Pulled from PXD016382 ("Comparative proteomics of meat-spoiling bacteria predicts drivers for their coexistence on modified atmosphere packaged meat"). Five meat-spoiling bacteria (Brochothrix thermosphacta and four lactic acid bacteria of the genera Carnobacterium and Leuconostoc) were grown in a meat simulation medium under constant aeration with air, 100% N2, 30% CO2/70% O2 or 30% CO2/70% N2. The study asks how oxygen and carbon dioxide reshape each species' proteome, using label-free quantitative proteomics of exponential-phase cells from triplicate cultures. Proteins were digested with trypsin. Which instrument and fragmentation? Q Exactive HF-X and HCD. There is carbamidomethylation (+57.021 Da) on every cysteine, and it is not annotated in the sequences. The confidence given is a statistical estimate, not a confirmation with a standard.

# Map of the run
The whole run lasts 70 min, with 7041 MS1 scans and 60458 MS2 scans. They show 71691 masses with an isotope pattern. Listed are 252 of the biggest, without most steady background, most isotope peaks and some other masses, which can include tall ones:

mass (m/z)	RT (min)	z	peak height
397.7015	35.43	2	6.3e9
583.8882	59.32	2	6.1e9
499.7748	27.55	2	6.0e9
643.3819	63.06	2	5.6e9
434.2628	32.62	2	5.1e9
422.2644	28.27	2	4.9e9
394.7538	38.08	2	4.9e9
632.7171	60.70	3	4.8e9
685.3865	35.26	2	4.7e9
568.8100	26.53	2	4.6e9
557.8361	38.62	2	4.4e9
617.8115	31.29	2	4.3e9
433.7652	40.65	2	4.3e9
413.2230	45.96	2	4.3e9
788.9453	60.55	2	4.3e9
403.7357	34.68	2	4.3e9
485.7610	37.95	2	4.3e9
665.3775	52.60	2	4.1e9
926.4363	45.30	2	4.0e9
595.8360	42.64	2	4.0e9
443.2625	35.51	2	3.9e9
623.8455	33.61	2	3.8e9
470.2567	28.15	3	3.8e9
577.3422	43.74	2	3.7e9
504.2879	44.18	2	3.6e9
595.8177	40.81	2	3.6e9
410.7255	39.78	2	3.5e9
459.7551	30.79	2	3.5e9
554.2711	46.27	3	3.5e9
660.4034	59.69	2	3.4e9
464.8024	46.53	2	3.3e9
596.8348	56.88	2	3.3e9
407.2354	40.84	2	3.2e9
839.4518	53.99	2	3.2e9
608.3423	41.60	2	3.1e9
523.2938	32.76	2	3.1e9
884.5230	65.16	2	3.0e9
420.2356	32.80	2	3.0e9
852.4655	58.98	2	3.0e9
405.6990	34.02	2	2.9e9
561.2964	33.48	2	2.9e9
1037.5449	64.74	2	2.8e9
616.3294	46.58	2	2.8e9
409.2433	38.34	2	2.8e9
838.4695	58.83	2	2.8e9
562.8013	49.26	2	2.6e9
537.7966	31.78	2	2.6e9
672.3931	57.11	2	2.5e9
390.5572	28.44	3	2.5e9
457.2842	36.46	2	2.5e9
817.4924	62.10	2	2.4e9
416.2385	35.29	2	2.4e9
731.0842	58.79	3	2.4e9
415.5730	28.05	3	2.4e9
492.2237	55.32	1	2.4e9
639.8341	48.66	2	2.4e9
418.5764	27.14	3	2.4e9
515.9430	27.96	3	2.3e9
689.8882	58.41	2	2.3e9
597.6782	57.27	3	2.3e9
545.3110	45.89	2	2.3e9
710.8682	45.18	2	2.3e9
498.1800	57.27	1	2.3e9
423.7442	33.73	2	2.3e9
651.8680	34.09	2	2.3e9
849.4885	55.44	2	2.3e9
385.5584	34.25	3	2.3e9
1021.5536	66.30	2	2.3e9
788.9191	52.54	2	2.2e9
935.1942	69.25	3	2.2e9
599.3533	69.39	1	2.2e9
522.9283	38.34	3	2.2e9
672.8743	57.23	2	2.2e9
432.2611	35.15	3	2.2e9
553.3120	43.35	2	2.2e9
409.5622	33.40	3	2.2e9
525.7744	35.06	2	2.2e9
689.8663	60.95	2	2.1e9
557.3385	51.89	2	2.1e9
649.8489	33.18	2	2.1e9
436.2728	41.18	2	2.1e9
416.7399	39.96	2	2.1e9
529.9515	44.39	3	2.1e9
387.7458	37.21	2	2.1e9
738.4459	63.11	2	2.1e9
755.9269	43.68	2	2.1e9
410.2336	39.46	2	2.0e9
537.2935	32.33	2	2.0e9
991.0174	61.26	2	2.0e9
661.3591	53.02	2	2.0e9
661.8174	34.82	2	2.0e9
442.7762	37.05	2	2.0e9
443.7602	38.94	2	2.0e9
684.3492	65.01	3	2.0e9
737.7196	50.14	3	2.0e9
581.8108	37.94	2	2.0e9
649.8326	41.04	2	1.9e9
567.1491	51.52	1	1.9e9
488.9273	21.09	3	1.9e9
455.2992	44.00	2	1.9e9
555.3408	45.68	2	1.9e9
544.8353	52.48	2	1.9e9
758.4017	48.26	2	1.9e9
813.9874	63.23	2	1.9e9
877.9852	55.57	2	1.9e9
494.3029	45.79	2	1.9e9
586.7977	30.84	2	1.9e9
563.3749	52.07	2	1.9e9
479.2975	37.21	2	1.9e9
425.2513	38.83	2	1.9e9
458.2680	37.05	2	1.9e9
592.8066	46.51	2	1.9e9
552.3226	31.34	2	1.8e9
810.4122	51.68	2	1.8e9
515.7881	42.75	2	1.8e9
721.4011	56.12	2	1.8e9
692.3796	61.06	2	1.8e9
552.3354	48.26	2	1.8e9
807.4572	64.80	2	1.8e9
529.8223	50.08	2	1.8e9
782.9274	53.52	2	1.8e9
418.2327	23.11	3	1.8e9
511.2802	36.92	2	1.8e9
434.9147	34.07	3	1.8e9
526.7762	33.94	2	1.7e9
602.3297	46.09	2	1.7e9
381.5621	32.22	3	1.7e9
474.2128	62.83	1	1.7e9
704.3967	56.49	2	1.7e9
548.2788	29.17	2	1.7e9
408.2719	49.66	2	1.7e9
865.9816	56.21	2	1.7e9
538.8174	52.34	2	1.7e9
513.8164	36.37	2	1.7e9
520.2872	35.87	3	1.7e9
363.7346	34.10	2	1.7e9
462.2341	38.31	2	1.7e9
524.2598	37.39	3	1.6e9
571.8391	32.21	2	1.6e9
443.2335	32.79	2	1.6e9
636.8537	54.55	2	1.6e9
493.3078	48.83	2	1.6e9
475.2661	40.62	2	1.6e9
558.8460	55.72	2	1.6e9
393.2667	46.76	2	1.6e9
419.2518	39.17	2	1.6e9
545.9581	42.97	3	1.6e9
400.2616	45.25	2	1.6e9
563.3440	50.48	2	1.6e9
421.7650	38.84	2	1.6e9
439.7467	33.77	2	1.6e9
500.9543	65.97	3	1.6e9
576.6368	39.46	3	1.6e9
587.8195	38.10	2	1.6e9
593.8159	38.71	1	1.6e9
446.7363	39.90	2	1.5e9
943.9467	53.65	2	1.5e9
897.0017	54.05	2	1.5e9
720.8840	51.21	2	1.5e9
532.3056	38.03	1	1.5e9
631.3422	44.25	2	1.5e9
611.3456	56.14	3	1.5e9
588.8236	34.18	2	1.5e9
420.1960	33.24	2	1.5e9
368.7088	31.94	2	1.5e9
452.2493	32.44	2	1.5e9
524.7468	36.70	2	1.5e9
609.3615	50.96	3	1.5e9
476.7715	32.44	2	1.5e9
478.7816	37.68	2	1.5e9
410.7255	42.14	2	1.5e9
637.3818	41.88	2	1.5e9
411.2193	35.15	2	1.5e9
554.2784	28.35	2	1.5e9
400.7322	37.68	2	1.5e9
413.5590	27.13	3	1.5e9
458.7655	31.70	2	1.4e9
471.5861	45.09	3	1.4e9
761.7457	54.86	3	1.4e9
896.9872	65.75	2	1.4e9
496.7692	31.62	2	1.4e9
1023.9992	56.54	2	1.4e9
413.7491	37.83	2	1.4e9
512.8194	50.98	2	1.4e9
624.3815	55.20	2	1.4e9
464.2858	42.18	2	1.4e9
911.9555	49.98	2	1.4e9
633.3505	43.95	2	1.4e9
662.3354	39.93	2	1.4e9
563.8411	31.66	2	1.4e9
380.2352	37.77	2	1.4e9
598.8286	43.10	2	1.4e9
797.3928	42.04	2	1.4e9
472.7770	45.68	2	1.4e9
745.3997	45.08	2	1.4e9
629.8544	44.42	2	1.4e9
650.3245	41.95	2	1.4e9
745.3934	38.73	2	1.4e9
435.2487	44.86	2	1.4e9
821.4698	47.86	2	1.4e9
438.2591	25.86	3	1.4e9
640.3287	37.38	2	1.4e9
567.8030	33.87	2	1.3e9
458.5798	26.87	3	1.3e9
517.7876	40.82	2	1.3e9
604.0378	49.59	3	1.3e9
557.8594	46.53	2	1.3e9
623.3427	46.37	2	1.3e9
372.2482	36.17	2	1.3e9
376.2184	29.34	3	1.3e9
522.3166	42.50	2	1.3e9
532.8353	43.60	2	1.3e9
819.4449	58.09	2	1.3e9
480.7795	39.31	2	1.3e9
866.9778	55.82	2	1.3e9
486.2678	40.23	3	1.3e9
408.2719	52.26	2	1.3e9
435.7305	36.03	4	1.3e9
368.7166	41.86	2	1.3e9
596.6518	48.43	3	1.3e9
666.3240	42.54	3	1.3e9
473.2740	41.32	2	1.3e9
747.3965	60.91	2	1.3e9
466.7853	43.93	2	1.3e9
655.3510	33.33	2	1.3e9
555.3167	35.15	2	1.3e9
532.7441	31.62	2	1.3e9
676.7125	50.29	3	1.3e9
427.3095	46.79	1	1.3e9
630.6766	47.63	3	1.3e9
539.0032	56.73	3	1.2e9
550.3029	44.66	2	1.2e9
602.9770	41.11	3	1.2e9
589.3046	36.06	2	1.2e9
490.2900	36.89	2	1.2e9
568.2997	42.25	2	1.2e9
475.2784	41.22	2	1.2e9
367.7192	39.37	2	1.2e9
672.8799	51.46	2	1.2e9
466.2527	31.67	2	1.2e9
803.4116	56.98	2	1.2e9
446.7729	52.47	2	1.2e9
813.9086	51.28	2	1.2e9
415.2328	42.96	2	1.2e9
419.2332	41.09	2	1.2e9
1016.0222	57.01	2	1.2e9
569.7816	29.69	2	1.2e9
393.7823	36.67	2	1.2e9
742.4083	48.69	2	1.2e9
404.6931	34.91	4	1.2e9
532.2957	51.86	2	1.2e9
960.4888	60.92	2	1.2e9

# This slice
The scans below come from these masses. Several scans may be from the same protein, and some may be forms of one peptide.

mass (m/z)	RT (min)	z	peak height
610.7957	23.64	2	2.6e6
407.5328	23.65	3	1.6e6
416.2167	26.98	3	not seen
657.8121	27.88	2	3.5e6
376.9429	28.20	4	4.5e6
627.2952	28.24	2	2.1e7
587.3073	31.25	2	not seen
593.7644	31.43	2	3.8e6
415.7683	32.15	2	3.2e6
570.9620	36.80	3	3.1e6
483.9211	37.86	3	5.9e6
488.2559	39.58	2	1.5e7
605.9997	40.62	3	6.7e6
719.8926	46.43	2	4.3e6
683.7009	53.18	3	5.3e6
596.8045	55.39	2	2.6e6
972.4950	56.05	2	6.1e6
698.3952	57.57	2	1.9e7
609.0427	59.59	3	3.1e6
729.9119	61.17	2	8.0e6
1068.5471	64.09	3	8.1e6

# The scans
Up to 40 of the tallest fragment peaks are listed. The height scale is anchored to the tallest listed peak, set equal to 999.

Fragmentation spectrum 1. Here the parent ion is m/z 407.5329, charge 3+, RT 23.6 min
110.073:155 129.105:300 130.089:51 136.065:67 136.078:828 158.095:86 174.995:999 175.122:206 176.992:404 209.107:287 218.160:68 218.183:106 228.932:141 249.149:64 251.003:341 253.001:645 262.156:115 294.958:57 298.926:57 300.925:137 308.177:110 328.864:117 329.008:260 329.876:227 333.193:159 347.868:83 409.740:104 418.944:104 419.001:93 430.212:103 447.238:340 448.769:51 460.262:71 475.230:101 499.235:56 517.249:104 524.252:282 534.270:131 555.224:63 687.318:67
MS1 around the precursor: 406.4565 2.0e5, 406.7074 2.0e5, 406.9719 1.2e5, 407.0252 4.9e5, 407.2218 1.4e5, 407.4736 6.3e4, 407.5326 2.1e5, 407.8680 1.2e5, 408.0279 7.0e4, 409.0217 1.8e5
Assignment: AHVTDYSNASR
How sure: confident, 99%
From: Glycerol kinase (glpK, A0A1D2L3N7)
Matched peaks:
136.078 imm. Y
447.238 y4
209.107 b2
524.252 b5
175.122 y1
333.193 y3
110.073 imm. H
534.270 y5
262.156 y2
308.177 b3
517.249 y5-NH3
430.212 y4-NH3
158.095 y1-NH3
687.318 b6

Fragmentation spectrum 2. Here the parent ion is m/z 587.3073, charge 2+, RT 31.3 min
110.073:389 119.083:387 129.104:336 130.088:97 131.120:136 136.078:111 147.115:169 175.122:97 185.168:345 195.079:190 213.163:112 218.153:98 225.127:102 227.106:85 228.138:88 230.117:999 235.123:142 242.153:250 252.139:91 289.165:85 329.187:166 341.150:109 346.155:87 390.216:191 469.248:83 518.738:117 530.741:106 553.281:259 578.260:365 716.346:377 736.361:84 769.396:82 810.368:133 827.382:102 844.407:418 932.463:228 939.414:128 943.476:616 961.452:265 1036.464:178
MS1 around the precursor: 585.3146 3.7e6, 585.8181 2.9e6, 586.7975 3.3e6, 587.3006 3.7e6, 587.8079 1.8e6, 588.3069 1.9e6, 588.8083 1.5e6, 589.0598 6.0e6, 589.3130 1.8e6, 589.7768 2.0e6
Assignment: VLGTDQHEFK
How sure: possible, 60%
From: a variant or close relative of Glycerol kinase (glpK, A0A1D2L3N7), if the peptide is right
Matched peaks:
110.073 imm. H
185.168 a2
961.452 y8
147.115 y1
213.163 b2
130.088 y1-NH3

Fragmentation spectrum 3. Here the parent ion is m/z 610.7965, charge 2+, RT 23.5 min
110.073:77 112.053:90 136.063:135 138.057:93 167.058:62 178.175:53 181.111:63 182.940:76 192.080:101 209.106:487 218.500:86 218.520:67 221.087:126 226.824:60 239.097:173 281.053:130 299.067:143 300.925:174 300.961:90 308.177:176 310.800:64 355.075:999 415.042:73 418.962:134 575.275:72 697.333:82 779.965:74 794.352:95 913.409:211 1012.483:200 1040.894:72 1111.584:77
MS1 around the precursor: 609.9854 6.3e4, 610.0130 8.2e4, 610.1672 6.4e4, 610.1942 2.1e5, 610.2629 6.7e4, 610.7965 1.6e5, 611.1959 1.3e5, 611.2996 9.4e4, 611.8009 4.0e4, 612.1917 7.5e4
Assignment: AHVTDYSNASR
How sure: probable, 90%
From: Glycerol kinase (glpK, A0A1D2L3N7)
Matched peaks:
209.106 b2
913.409 y8
1012.483 y9
308.177 b3
794.352 y7-H2O
697.333 y6
110.073 imm. H
575.275 y10^2+
181.111 a2

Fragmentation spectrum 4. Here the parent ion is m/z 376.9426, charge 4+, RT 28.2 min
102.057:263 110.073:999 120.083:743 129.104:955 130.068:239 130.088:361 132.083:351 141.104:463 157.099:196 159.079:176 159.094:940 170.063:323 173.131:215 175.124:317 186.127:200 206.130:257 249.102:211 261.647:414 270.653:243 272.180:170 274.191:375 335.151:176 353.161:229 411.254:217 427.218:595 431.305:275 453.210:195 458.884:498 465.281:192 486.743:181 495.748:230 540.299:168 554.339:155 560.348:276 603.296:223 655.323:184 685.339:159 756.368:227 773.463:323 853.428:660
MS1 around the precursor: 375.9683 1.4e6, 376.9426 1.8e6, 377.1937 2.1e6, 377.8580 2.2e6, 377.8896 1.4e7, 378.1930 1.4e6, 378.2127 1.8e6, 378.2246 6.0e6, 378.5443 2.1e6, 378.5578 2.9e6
Assignment: IWSQHPTDEHVR
How sure: confident, 99%
From: DNA alkylation repair protein (CNY62_05125, A0A291BXL2)
Matched peaks:
110.073 imm. H
159.094 imm. W
853.428 y7
427.218 y7^2+
261.647 y4-H2O^2+
274.191 y2
175.124 y1
102.057 imm. E
206.130 y3^2+
270.653 y4^2+
495.748 y8^2+
353.161 int. SQH
756.368 y6
603.296 y10^2+
411.254 y3
655.323 y5
486.743 y8-H2O^2+
335.151 int. SQH-H2O
272.180 a2
540.299 y4

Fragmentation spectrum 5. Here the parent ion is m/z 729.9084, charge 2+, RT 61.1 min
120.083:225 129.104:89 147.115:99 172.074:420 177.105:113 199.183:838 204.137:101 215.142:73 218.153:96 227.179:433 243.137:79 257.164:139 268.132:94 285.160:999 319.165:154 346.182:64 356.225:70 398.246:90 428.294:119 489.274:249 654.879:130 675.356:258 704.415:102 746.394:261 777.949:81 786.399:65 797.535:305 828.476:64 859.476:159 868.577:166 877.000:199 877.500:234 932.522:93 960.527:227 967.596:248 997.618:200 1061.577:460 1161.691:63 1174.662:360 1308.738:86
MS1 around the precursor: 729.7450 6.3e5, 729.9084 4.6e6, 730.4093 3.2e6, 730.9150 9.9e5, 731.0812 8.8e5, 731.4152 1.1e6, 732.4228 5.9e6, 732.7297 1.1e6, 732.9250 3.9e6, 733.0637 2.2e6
Assignment: NGLLTTLAWGIDGK
How sure: probable, 90%
From: Glycerol kinase (glpK, A0A1D2L3N7)
Matched peaks:
285.160 b3
199.183 int. LL-CO
1061.577 y10
227.179 int. LL
172.074 b2
1174.662 y11
746.394 y7
675.356 y6
489.274 y5
960.527 y9
859.476 y8
319.165 y3
257.164 a3
204.137 y2
147.115 y1
268.132 b3-NH3
398.246 b4
129.104 y1-H2O
215.142 int. LT

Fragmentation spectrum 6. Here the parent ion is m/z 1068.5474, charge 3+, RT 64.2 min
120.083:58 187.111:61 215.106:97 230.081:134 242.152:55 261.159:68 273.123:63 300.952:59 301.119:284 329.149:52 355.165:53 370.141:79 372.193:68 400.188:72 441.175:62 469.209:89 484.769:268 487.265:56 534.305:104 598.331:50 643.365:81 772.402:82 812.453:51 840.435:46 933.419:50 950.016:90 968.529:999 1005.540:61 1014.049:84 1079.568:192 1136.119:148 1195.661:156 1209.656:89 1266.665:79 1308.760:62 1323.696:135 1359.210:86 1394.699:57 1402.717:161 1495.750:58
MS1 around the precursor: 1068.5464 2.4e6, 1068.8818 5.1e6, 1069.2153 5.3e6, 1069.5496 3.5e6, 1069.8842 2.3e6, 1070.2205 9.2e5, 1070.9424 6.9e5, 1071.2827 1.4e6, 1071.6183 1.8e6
Assignment: VDGGASANNFLMQFQSDLLQVPVERPENK
How sure: confident, 99%
From: Glycerol kinase (glpK, A0A1D2L3N7)
Matched peaks:
968.529 y8
301.119 int. DGGA
484.769 y8^2+
1079.568 y18^2+
1402.717 y24^2+
1195.661 y10
1136.119 y19^2+
1323.696 y22^2+
230.081 int. DGG
534.305 y9^2+
215.106 b2
950.016 y16^2+
469.209 b6-H2O
1209.656 y20^2+
1359.210 y23^2+
1014.049 y17^2+
772.402 y6
643.365 y5
1266.665 y21^2+
400.188 b5
372.193 y3-H2O
261.159 y2
273.123 int. SAN
1005.540 y17-NH3^2+
187.111 a2
120.083 imm. F
242.152 int. LQ
329.149 b4
812.453 y14^2+
598.331 y10^2+
933.419 b10

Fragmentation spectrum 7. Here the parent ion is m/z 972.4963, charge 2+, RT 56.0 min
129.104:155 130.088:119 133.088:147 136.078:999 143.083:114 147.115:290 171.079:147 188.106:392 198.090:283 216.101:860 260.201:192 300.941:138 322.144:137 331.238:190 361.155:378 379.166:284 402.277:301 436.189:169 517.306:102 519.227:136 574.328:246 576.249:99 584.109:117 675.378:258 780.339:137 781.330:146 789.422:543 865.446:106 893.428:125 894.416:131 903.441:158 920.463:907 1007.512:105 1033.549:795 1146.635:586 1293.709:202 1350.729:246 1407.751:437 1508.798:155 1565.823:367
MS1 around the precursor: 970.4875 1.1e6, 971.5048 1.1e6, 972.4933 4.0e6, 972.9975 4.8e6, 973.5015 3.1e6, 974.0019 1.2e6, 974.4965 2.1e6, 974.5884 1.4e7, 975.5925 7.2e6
Assignment: NTYGTGGFLLMNTGDAAIK
How sure: confident, 99%
From: Glycerol kinase (glpK, A0A1D2L3N7)
Matched peaks:
136.078 imm. Y
920.463 y9
216.101 b2
1033.549 y10
1146.635 y11
789.422 y8
1407.751 y14
188.106 a2
361.155 b3-H2O
1565.823 y16
402.277 y4
147.115 y1
379.166 b3
198.090 b2-H2O
675.378 y7
1350.729 y13
574.328 y6
1293.709 y12
260.201 y2
331.238 y3
436.189 b4
903.441 y9-NH3
1508.798 y15
129.104 y1-H2O
781.330 b8-NH3
780.339 b8-H2O
322.144 int. TYG
519.227 b5-H2O
894.416 b9-NH3
893.428 b9-H2O
130.088 y1-NH3
143.083 int. AA
517.306 y5
576.249 b6-H2O

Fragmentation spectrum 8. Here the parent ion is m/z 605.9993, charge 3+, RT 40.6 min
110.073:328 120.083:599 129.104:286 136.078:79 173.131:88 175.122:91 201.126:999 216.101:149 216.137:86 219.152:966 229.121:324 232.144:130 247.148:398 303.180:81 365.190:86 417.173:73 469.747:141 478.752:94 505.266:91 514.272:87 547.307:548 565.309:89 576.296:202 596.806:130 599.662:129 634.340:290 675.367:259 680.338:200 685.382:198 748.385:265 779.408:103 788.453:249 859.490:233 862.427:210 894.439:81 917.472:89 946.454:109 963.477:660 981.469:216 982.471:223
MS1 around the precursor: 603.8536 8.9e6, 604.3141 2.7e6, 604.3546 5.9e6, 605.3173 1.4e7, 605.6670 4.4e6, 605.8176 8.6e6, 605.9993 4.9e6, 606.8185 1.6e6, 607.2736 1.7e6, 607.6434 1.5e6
Assignment: ETSKPIYHAIVWQSR via the M+1 peak
How sure: probable, 90%
From: Glycerol kinase (glpK, A0A1D2L3N7)
Matched peaks:
110.073 imm. H
675.367 y5
788.453 y6
859.490 y7
576.296 y4
685.382 y11^2+
469.747 b8-H2O^2+
599.662 parent-H2O^3+
478.752 b8^2+
175.122 y1
505.266 b9-H2O^2+
514.272 b9^2+
136.078 imm. Y

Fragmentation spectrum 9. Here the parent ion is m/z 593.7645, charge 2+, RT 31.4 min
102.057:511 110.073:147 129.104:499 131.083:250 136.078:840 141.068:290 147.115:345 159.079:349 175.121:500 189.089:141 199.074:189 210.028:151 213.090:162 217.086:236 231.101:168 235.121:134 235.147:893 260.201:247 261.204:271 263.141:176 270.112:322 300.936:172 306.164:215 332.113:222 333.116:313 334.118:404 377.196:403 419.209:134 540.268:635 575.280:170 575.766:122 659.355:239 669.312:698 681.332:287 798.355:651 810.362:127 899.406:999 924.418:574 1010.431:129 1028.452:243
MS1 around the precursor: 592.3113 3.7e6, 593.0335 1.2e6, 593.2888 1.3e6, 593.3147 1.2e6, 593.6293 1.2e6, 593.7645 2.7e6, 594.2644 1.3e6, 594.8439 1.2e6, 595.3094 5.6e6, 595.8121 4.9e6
Assignment: ASETEEYAMR
How sure: confident, 99%
From: a variant or close relative of Glycerol kinase (glpK, A0A1D2L3N7)
Matched peaks:
899.406 y7
136.078 imm. Y
669.312 y5
798.355 y6
540.268 y4
102.057 imm. E
175.121 y1
159.079 b2
270.112 b3-H2O
141.068 b2-H2O
131.083 a2
1028.452 y8
217.086 int. SE
306.164 y2
199.074 int. SE-H2O
231.101 int. ET
213.090 int. ET-H2O
189.089 int. SE-CO
1010.431 y8-H2O

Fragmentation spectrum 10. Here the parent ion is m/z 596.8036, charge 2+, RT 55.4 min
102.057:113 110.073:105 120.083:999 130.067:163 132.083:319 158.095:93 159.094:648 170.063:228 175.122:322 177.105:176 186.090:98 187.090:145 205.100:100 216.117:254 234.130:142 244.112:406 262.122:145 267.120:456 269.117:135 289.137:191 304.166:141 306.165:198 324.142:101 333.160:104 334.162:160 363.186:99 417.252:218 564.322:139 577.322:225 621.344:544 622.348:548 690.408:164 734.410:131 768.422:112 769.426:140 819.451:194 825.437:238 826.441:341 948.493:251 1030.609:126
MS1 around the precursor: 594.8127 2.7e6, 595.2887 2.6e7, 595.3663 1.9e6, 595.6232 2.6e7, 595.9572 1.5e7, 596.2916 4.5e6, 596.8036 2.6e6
Assignment: GWEELTLMGR via the M+1 peak
How sure: confident, 99%
From: DNA alkylation repair protein (CNY62_05125, A0A291BXL2)
Matched peaks:
159.094 imm. W
244.112 b2
175.122 y1
216.117 a2
948.493 y8
577.322 y5
819.451 y7
690.408 y6
102.057 imm. E
363.186 y3
158.095 y1-NH3

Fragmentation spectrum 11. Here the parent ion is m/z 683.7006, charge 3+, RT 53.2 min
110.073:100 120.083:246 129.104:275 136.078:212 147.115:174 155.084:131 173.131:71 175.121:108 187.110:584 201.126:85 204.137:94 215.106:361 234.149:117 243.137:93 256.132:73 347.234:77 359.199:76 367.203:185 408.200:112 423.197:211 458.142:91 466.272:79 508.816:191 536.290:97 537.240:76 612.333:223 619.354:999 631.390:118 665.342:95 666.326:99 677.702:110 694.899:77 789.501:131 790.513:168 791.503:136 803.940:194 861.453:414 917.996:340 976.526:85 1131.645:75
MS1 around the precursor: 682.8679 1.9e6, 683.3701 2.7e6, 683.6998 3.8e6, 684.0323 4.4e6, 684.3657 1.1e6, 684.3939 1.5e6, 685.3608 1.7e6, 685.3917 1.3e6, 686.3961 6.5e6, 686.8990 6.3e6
Assignment: DVIDSMEKDSGIKLETLR
How sure: probable, 90%
From: Glycerol kinase (glpK, A0A1D2L3N7)
Matched peaks:
187.110 a2
861.453 y15^2+
215.106 b2
917.996 y16^2+
612.333 y16^3+
803.940 y14^2+
508.816 y9^2+
631.390 y5
175.121 y1
694.899 y12^2+
1131.645 y10

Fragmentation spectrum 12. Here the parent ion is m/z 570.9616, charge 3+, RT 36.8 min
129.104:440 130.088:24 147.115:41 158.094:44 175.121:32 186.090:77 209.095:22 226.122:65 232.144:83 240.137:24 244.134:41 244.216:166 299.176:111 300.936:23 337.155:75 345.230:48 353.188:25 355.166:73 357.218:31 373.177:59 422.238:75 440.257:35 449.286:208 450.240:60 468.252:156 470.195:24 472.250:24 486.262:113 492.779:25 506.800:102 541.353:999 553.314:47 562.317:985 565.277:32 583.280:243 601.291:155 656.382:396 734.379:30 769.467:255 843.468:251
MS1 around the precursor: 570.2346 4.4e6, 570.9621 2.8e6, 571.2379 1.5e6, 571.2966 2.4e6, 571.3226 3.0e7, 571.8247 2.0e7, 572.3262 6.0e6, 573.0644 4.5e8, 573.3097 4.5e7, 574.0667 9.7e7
Assignment: DKEEIQQHWQLEK
How sure: probable, 90%
From: a variant or close relative of Glycerol kinase (glpK, A0A1D2L3N7)
Matched peaks:
355.166 b3-H2O
226.122 b2-H2O
373.177 b3
147.115 y1
244.134 b2
565.277 parent-NH3^3+
734.379 y11^2+
130.088 y1-NH3

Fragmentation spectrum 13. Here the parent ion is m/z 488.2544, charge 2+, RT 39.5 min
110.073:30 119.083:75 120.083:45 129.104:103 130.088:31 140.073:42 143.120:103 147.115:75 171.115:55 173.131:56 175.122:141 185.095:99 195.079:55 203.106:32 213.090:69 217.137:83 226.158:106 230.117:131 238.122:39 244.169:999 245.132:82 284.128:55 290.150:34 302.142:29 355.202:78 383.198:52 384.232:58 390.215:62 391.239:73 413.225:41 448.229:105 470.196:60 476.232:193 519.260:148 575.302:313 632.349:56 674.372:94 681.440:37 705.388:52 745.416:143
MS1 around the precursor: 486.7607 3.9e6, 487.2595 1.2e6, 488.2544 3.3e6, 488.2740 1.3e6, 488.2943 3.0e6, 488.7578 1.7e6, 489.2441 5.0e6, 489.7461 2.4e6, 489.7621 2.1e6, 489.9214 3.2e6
Assignment: ETAVVWDR
How sure: confident, 99%
From: Glycerol kinase (glpK, A0A1D2L3N7)
Matched peaks:
575.302 y4
476.232 y3
745.416 y6
175.122 y1
674.372 y5
213.090 b2-H2O
284.128 b3-H2O
383.198 b4-H2O
290.150 y2
203.106 a2
302.142 b3

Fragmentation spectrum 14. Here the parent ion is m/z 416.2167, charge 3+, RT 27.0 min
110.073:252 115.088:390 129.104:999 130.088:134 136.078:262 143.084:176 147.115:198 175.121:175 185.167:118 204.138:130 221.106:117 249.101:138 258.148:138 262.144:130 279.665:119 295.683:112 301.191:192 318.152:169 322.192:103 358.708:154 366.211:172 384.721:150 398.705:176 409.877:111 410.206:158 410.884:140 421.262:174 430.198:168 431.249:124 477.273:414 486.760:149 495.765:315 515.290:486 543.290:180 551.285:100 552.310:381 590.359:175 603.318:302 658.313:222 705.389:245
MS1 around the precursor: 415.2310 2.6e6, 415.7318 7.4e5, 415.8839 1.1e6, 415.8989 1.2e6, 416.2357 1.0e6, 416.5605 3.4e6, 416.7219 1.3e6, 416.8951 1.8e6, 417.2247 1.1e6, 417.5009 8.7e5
Assignment: QHYTGTHVFR via the M+1 peak
How sure: possible, 50%
From: DNA alkylation repair protein (CNY62_05125, A0A291BXL2), if the peptide is right
Matched peaks:
136.078 imm. Y
110.073 imm. H
175.121 y1
421.262 y3
410.206 parent-NH3^3+
249.101 b2-NH3
279.665 y4^2+
409.877 parent-H2O^3+
322.192 y2

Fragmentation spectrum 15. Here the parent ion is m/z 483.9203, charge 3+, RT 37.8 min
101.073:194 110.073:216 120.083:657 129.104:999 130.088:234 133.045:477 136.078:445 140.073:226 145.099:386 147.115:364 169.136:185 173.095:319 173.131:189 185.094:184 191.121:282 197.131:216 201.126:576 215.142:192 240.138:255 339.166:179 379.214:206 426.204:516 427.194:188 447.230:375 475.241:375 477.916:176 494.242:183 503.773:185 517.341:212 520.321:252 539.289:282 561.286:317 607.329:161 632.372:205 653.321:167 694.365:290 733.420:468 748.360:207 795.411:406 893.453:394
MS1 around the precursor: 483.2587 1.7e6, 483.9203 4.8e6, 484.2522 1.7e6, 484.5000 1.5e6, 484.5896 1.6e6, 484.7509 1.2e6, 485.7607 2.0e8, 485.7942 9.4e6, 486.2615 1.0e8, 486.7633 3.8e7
Assignment: QTVDICTDLKEK
How sure: confident, 99%
From: Glycerol kinase (glpK, A0A1D2L3N7)
Matched peaks:
129.104 y1-H2O
426.204 b4-H2O
133.045 imm. C(cam)
733.420 y6
893.453 y7
447.230 y7^2+
147.115 y1
561.286 y9^2+
539.289 b5-H2O
130.088 y1-NH3
517.341 y4
632.372 y5
101.073 a1
503.773 y8^2+
477.916 parent-H2O^3+

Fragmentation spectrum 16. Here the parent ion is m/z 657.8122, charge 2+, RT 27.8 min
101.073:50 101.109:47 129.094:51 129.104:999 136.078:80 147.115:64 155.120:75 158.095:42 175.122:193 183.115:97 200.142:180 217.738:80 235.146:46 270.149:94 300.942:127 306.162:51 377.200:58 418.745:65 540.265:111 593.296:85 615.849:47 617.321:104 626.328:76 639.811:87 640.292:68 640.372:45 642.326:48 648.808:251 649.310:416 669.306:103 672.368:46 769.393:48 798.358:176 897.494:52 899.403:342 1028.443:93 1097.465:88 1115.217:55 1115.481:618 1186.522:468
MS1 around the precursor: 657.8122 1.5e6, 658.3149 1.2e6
Relative to scan 9, this peptide measures about 128.10 Da heavier. The peaks in common include that scan's y1, y2, y4, y5, y6, y7 and y8.
Assignment: KASETEEYAMR
How sure: confident, 99%
From: a variant or close relative of Glycerol kinase (glpK, A0A1D2L3N7)
Matched peaks:
1115.481 y9
1186.522 y10
899.403 y7
648.808 parent-H2O^2+
175.122 y1
200.142 b2
798.358 y6
540.265 y4
669.306 y5
183.115 b2-NH3
270.149 b3-NH3
1028.443 y8
1097.465 y9-H2O
136.078 imm. Y
377.200 y3
306.162 y2
101.109 a1
158.095 y1-NH3

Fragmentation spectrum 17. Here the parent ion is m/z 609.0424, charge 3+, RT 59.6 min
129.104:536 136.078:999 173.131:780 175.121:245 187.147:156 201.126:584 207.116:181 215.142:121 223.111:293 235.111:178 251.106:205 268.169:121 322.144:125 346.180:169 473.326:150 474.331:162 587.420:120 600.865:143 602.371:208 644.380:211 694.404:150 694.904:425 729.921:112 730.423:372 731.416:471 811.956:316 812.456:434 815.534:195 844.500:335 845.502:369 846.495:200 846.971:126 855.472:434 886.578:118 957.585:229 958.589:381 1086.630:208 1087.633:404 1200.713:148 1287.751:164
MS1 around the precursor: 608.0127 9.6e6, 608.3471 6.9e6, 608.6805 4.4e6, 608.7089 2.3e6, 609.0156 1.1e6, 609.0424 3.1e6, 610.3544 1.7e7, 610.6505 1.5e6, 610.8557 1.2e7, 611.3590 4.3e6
Assignment: KVPGLVDQTADIITILK via the M+1 peak
How sure: probable, 85%
From: DNA alkylation repair protein (CNY62_05125, A0A291BXL2)
Matched peaks:
129.104 y1-H2O
815.534 y7
474.331 y4
187.147 y3^2+
587.420 y5
886.578 y8

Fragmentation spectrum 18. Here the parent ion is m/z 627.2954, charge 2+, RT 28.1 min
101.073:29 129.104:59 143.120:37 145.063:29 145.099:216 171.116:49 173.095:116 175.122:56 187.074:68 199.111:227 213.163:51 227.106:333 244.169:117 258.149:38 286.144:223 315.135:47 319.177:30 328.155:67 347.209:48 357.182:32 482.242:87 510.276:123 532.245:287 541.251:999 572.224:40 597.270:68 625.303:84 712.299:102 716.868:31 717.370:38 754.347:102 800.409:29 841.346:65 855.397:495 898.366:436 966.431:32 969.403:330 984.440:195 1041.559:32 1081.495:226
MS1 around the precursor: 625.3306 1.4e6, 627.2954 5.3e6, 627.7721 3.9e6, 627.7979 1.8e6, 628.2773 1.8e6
Assignment: TAPETEDYATR
How sure: confident, 99%
From: Glycerol kinase (glpK, A0A1D2L3N7)
Matched peaks:
541.251 y9^2+
855.397 y7
227.106 int. PE
532.245 y9-H2O^2+
199.111 int. PE-CO
1081.495 y9
145.099 a2
984.440 y8
510.276 y4
173.095 b2
754.347 y6
625.303 y5
328.155 int. PET
175.122 y1
347.209 y3
572.224 int. PETED
966.431 y8-H2O
Probable co-eluting peptide: ADVAGEDDYSGR (2+, m/z 627.78): b2 187.074, b3 286.144, y3 319.177, b4 357.182, y4 482.242, y5 597.270, y6 712.299, y7 841.346, y8 898.366, y9 969.403

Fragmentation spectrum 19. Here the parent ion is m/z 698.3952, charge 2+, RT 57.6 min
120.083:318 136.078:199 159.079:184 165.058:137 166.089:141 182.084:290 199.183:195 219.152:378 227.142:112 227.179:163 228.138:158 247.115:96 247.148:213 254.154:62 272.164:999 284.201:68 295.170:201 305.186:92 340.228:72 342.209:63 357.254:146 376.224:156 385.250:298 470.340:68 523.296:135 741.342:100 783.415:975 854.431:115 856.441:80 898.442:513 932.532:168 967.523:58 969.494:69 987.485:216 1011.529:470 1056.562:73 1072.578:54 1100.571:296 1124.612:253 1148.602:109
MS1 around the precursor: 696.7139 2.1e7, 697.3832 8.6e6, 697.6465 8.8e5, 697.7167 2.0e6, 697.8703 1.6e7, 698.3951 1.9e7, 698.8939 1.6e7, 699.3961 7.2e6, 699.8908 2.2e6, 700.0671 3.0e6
Assignment: TGLLLDPYFAGTK
How sure: probable, 90%
From: Glycerol kinase (glpK, A0A1D2L3N7)
Matched peaks:
272.164 b3
783.415 y7
898.442 y8
1011.529 y9
120.083 imm. F
385.250 b4
1124.612 y10
136.078 imm. Y
199.183 int. LL-CO
159.079 b2
227.179 int. LL
376.224 y4
357.254 a4
523.296 y5
305.186 y3
284.201 int. GLL
342.209 int. LLD
254.154 b3-H2O

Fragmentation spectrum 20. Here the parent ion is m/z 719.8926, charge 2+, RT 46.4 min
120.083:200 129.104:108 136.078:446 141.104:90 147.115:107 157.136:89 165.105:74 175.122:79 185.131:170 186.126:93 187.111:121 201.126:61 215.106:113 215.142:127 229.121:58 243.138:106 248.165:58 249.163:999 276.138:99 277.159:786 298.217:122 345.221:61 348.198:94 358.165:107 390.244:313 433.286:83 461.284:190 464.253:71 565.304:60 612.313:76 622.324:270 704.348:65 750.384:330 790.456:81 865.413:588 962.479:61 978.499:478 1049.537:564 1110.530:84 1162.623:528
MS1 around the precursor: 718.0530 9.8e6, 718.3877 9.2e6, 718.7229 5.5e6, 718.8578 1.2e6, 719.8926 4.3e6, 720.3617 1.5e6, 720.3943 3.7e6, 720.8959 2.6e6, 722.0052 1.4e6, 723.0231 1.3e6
Assignment: YILAIDQGTTSTR
How sure: possible, 50%
Competing matches: YILALDQGTTSTR - possible, 50%
Leucine and isoleucine cannot be told apart here.
From: Glycerol kinase (glpK, A0A1D2L3N7)
Matched peaks (best match):
249.163 a2
277.159 b2
865.413 y8
1049.537 y10
1162.623 y11
978.499 y9
136.078 imm. Y
750.384 y7
390.244 b3
622.324 y6
461.284 b4
185.131 int. LA
298.217 int. ILA
157.136 int. LA-CO
433.286 a4
175.122 y1
464.253 y4
201.126 int. ID-CO
565.304 y5
229.121 int. ID

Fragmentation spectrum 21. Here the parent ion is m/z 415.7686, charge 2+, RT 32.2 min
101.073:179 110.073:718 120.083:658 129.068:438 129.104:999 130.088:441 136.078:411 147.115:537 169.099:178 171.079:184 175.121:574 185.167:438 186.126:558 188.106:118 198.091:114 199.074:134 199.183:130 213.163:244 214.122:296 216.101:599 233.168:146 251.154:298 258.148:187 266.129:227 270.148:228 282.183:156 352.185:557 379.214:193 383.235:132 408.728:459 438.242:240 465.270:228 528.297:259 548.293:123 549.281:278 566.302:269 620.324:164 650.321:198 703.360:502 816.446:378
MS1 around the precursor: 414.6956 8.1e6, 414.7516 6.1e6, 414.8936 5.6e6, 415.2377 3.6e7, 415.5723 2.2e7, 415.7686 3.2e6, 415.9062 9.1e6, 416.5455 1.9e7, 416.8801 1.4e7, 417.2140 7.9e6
Assignment: no reliable match

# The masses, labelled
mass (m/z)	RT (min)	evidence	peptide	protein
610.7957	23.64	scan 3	AHVTDYSNASR	glpK
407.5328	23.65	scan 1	AHVTDYSNASR	glpK
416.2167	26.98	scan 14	QHYTGTHVFR via the M+1 peak (only a guess)	DNA alkylation repair protein (A0A291BXL2), if the peptide is right
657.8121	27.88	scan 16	KASETEEYAMR	a variant or close relative of glpK
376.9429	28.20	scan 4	IWSQHPTDEHVR	DNA alkylation repair protein (A0A291BXL2)
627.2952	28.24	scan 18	TAPETEDYATR	glpK
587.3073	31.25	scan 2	VLGTDQHEFK (uncertain)	a variant or close relative of glpK, if the peptide is right
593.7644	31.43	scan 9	ASETEEYAMR	a variant or close relative of glpK
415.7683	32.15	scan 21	not assigned	-
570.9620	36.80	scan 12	DKEEIQQHWQLEK	a variant or close relative of glpK
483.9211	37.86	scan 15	QTVDICTDLKEK	glpK
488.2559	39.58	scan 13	ETAVVWDR	glpK
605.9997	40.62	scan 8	ETSKPIYHAIVWQSR via the M+1 peak	glpK
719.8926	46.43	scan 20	YILAIDQGTTSTR (I or L uncertain)	glpK
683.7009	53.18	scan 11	DVIDSMEKDSGIKLETLR	glpK
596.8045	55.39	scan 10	GWEELTLMGR via the M+1 peak	DNA alkylation repair protein (A0A291BXL2)
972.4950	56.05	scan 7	NTYGTGGFLLMNTGDAAIK	glpK
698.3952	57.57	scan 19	TGLLLDPYFAGTK	glpK
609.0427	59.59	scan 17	KVPGLVDQTADIITILK via the M+1 peak	DNA alkylation repair protein (A0A291BXL2)
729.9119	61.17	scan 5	NGLLTTLAWGIDGK	glpK
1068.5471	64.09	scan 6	VDGGASANNFLMQFQSDLLQVPVERPENK	glpK

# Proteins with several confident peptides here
- Scans 1, 3, 5, 6, 7, 8, 9, 11, 12, 13, 15, 16, 18, 19 and 20: 14 peptides of Glycerol kinase (glpK, A0A1D2L3N7) or of its close relatives. Scan 2 may belong here too.
- Scans 4, 10 and 17: 3 peptides of DNA alkylation repair protein (CNY62_05125, A0A291BXL2). These scans cover residues 40-49, 137-148 and 164-180 of its 365 residues. Scan 14 may belong here too.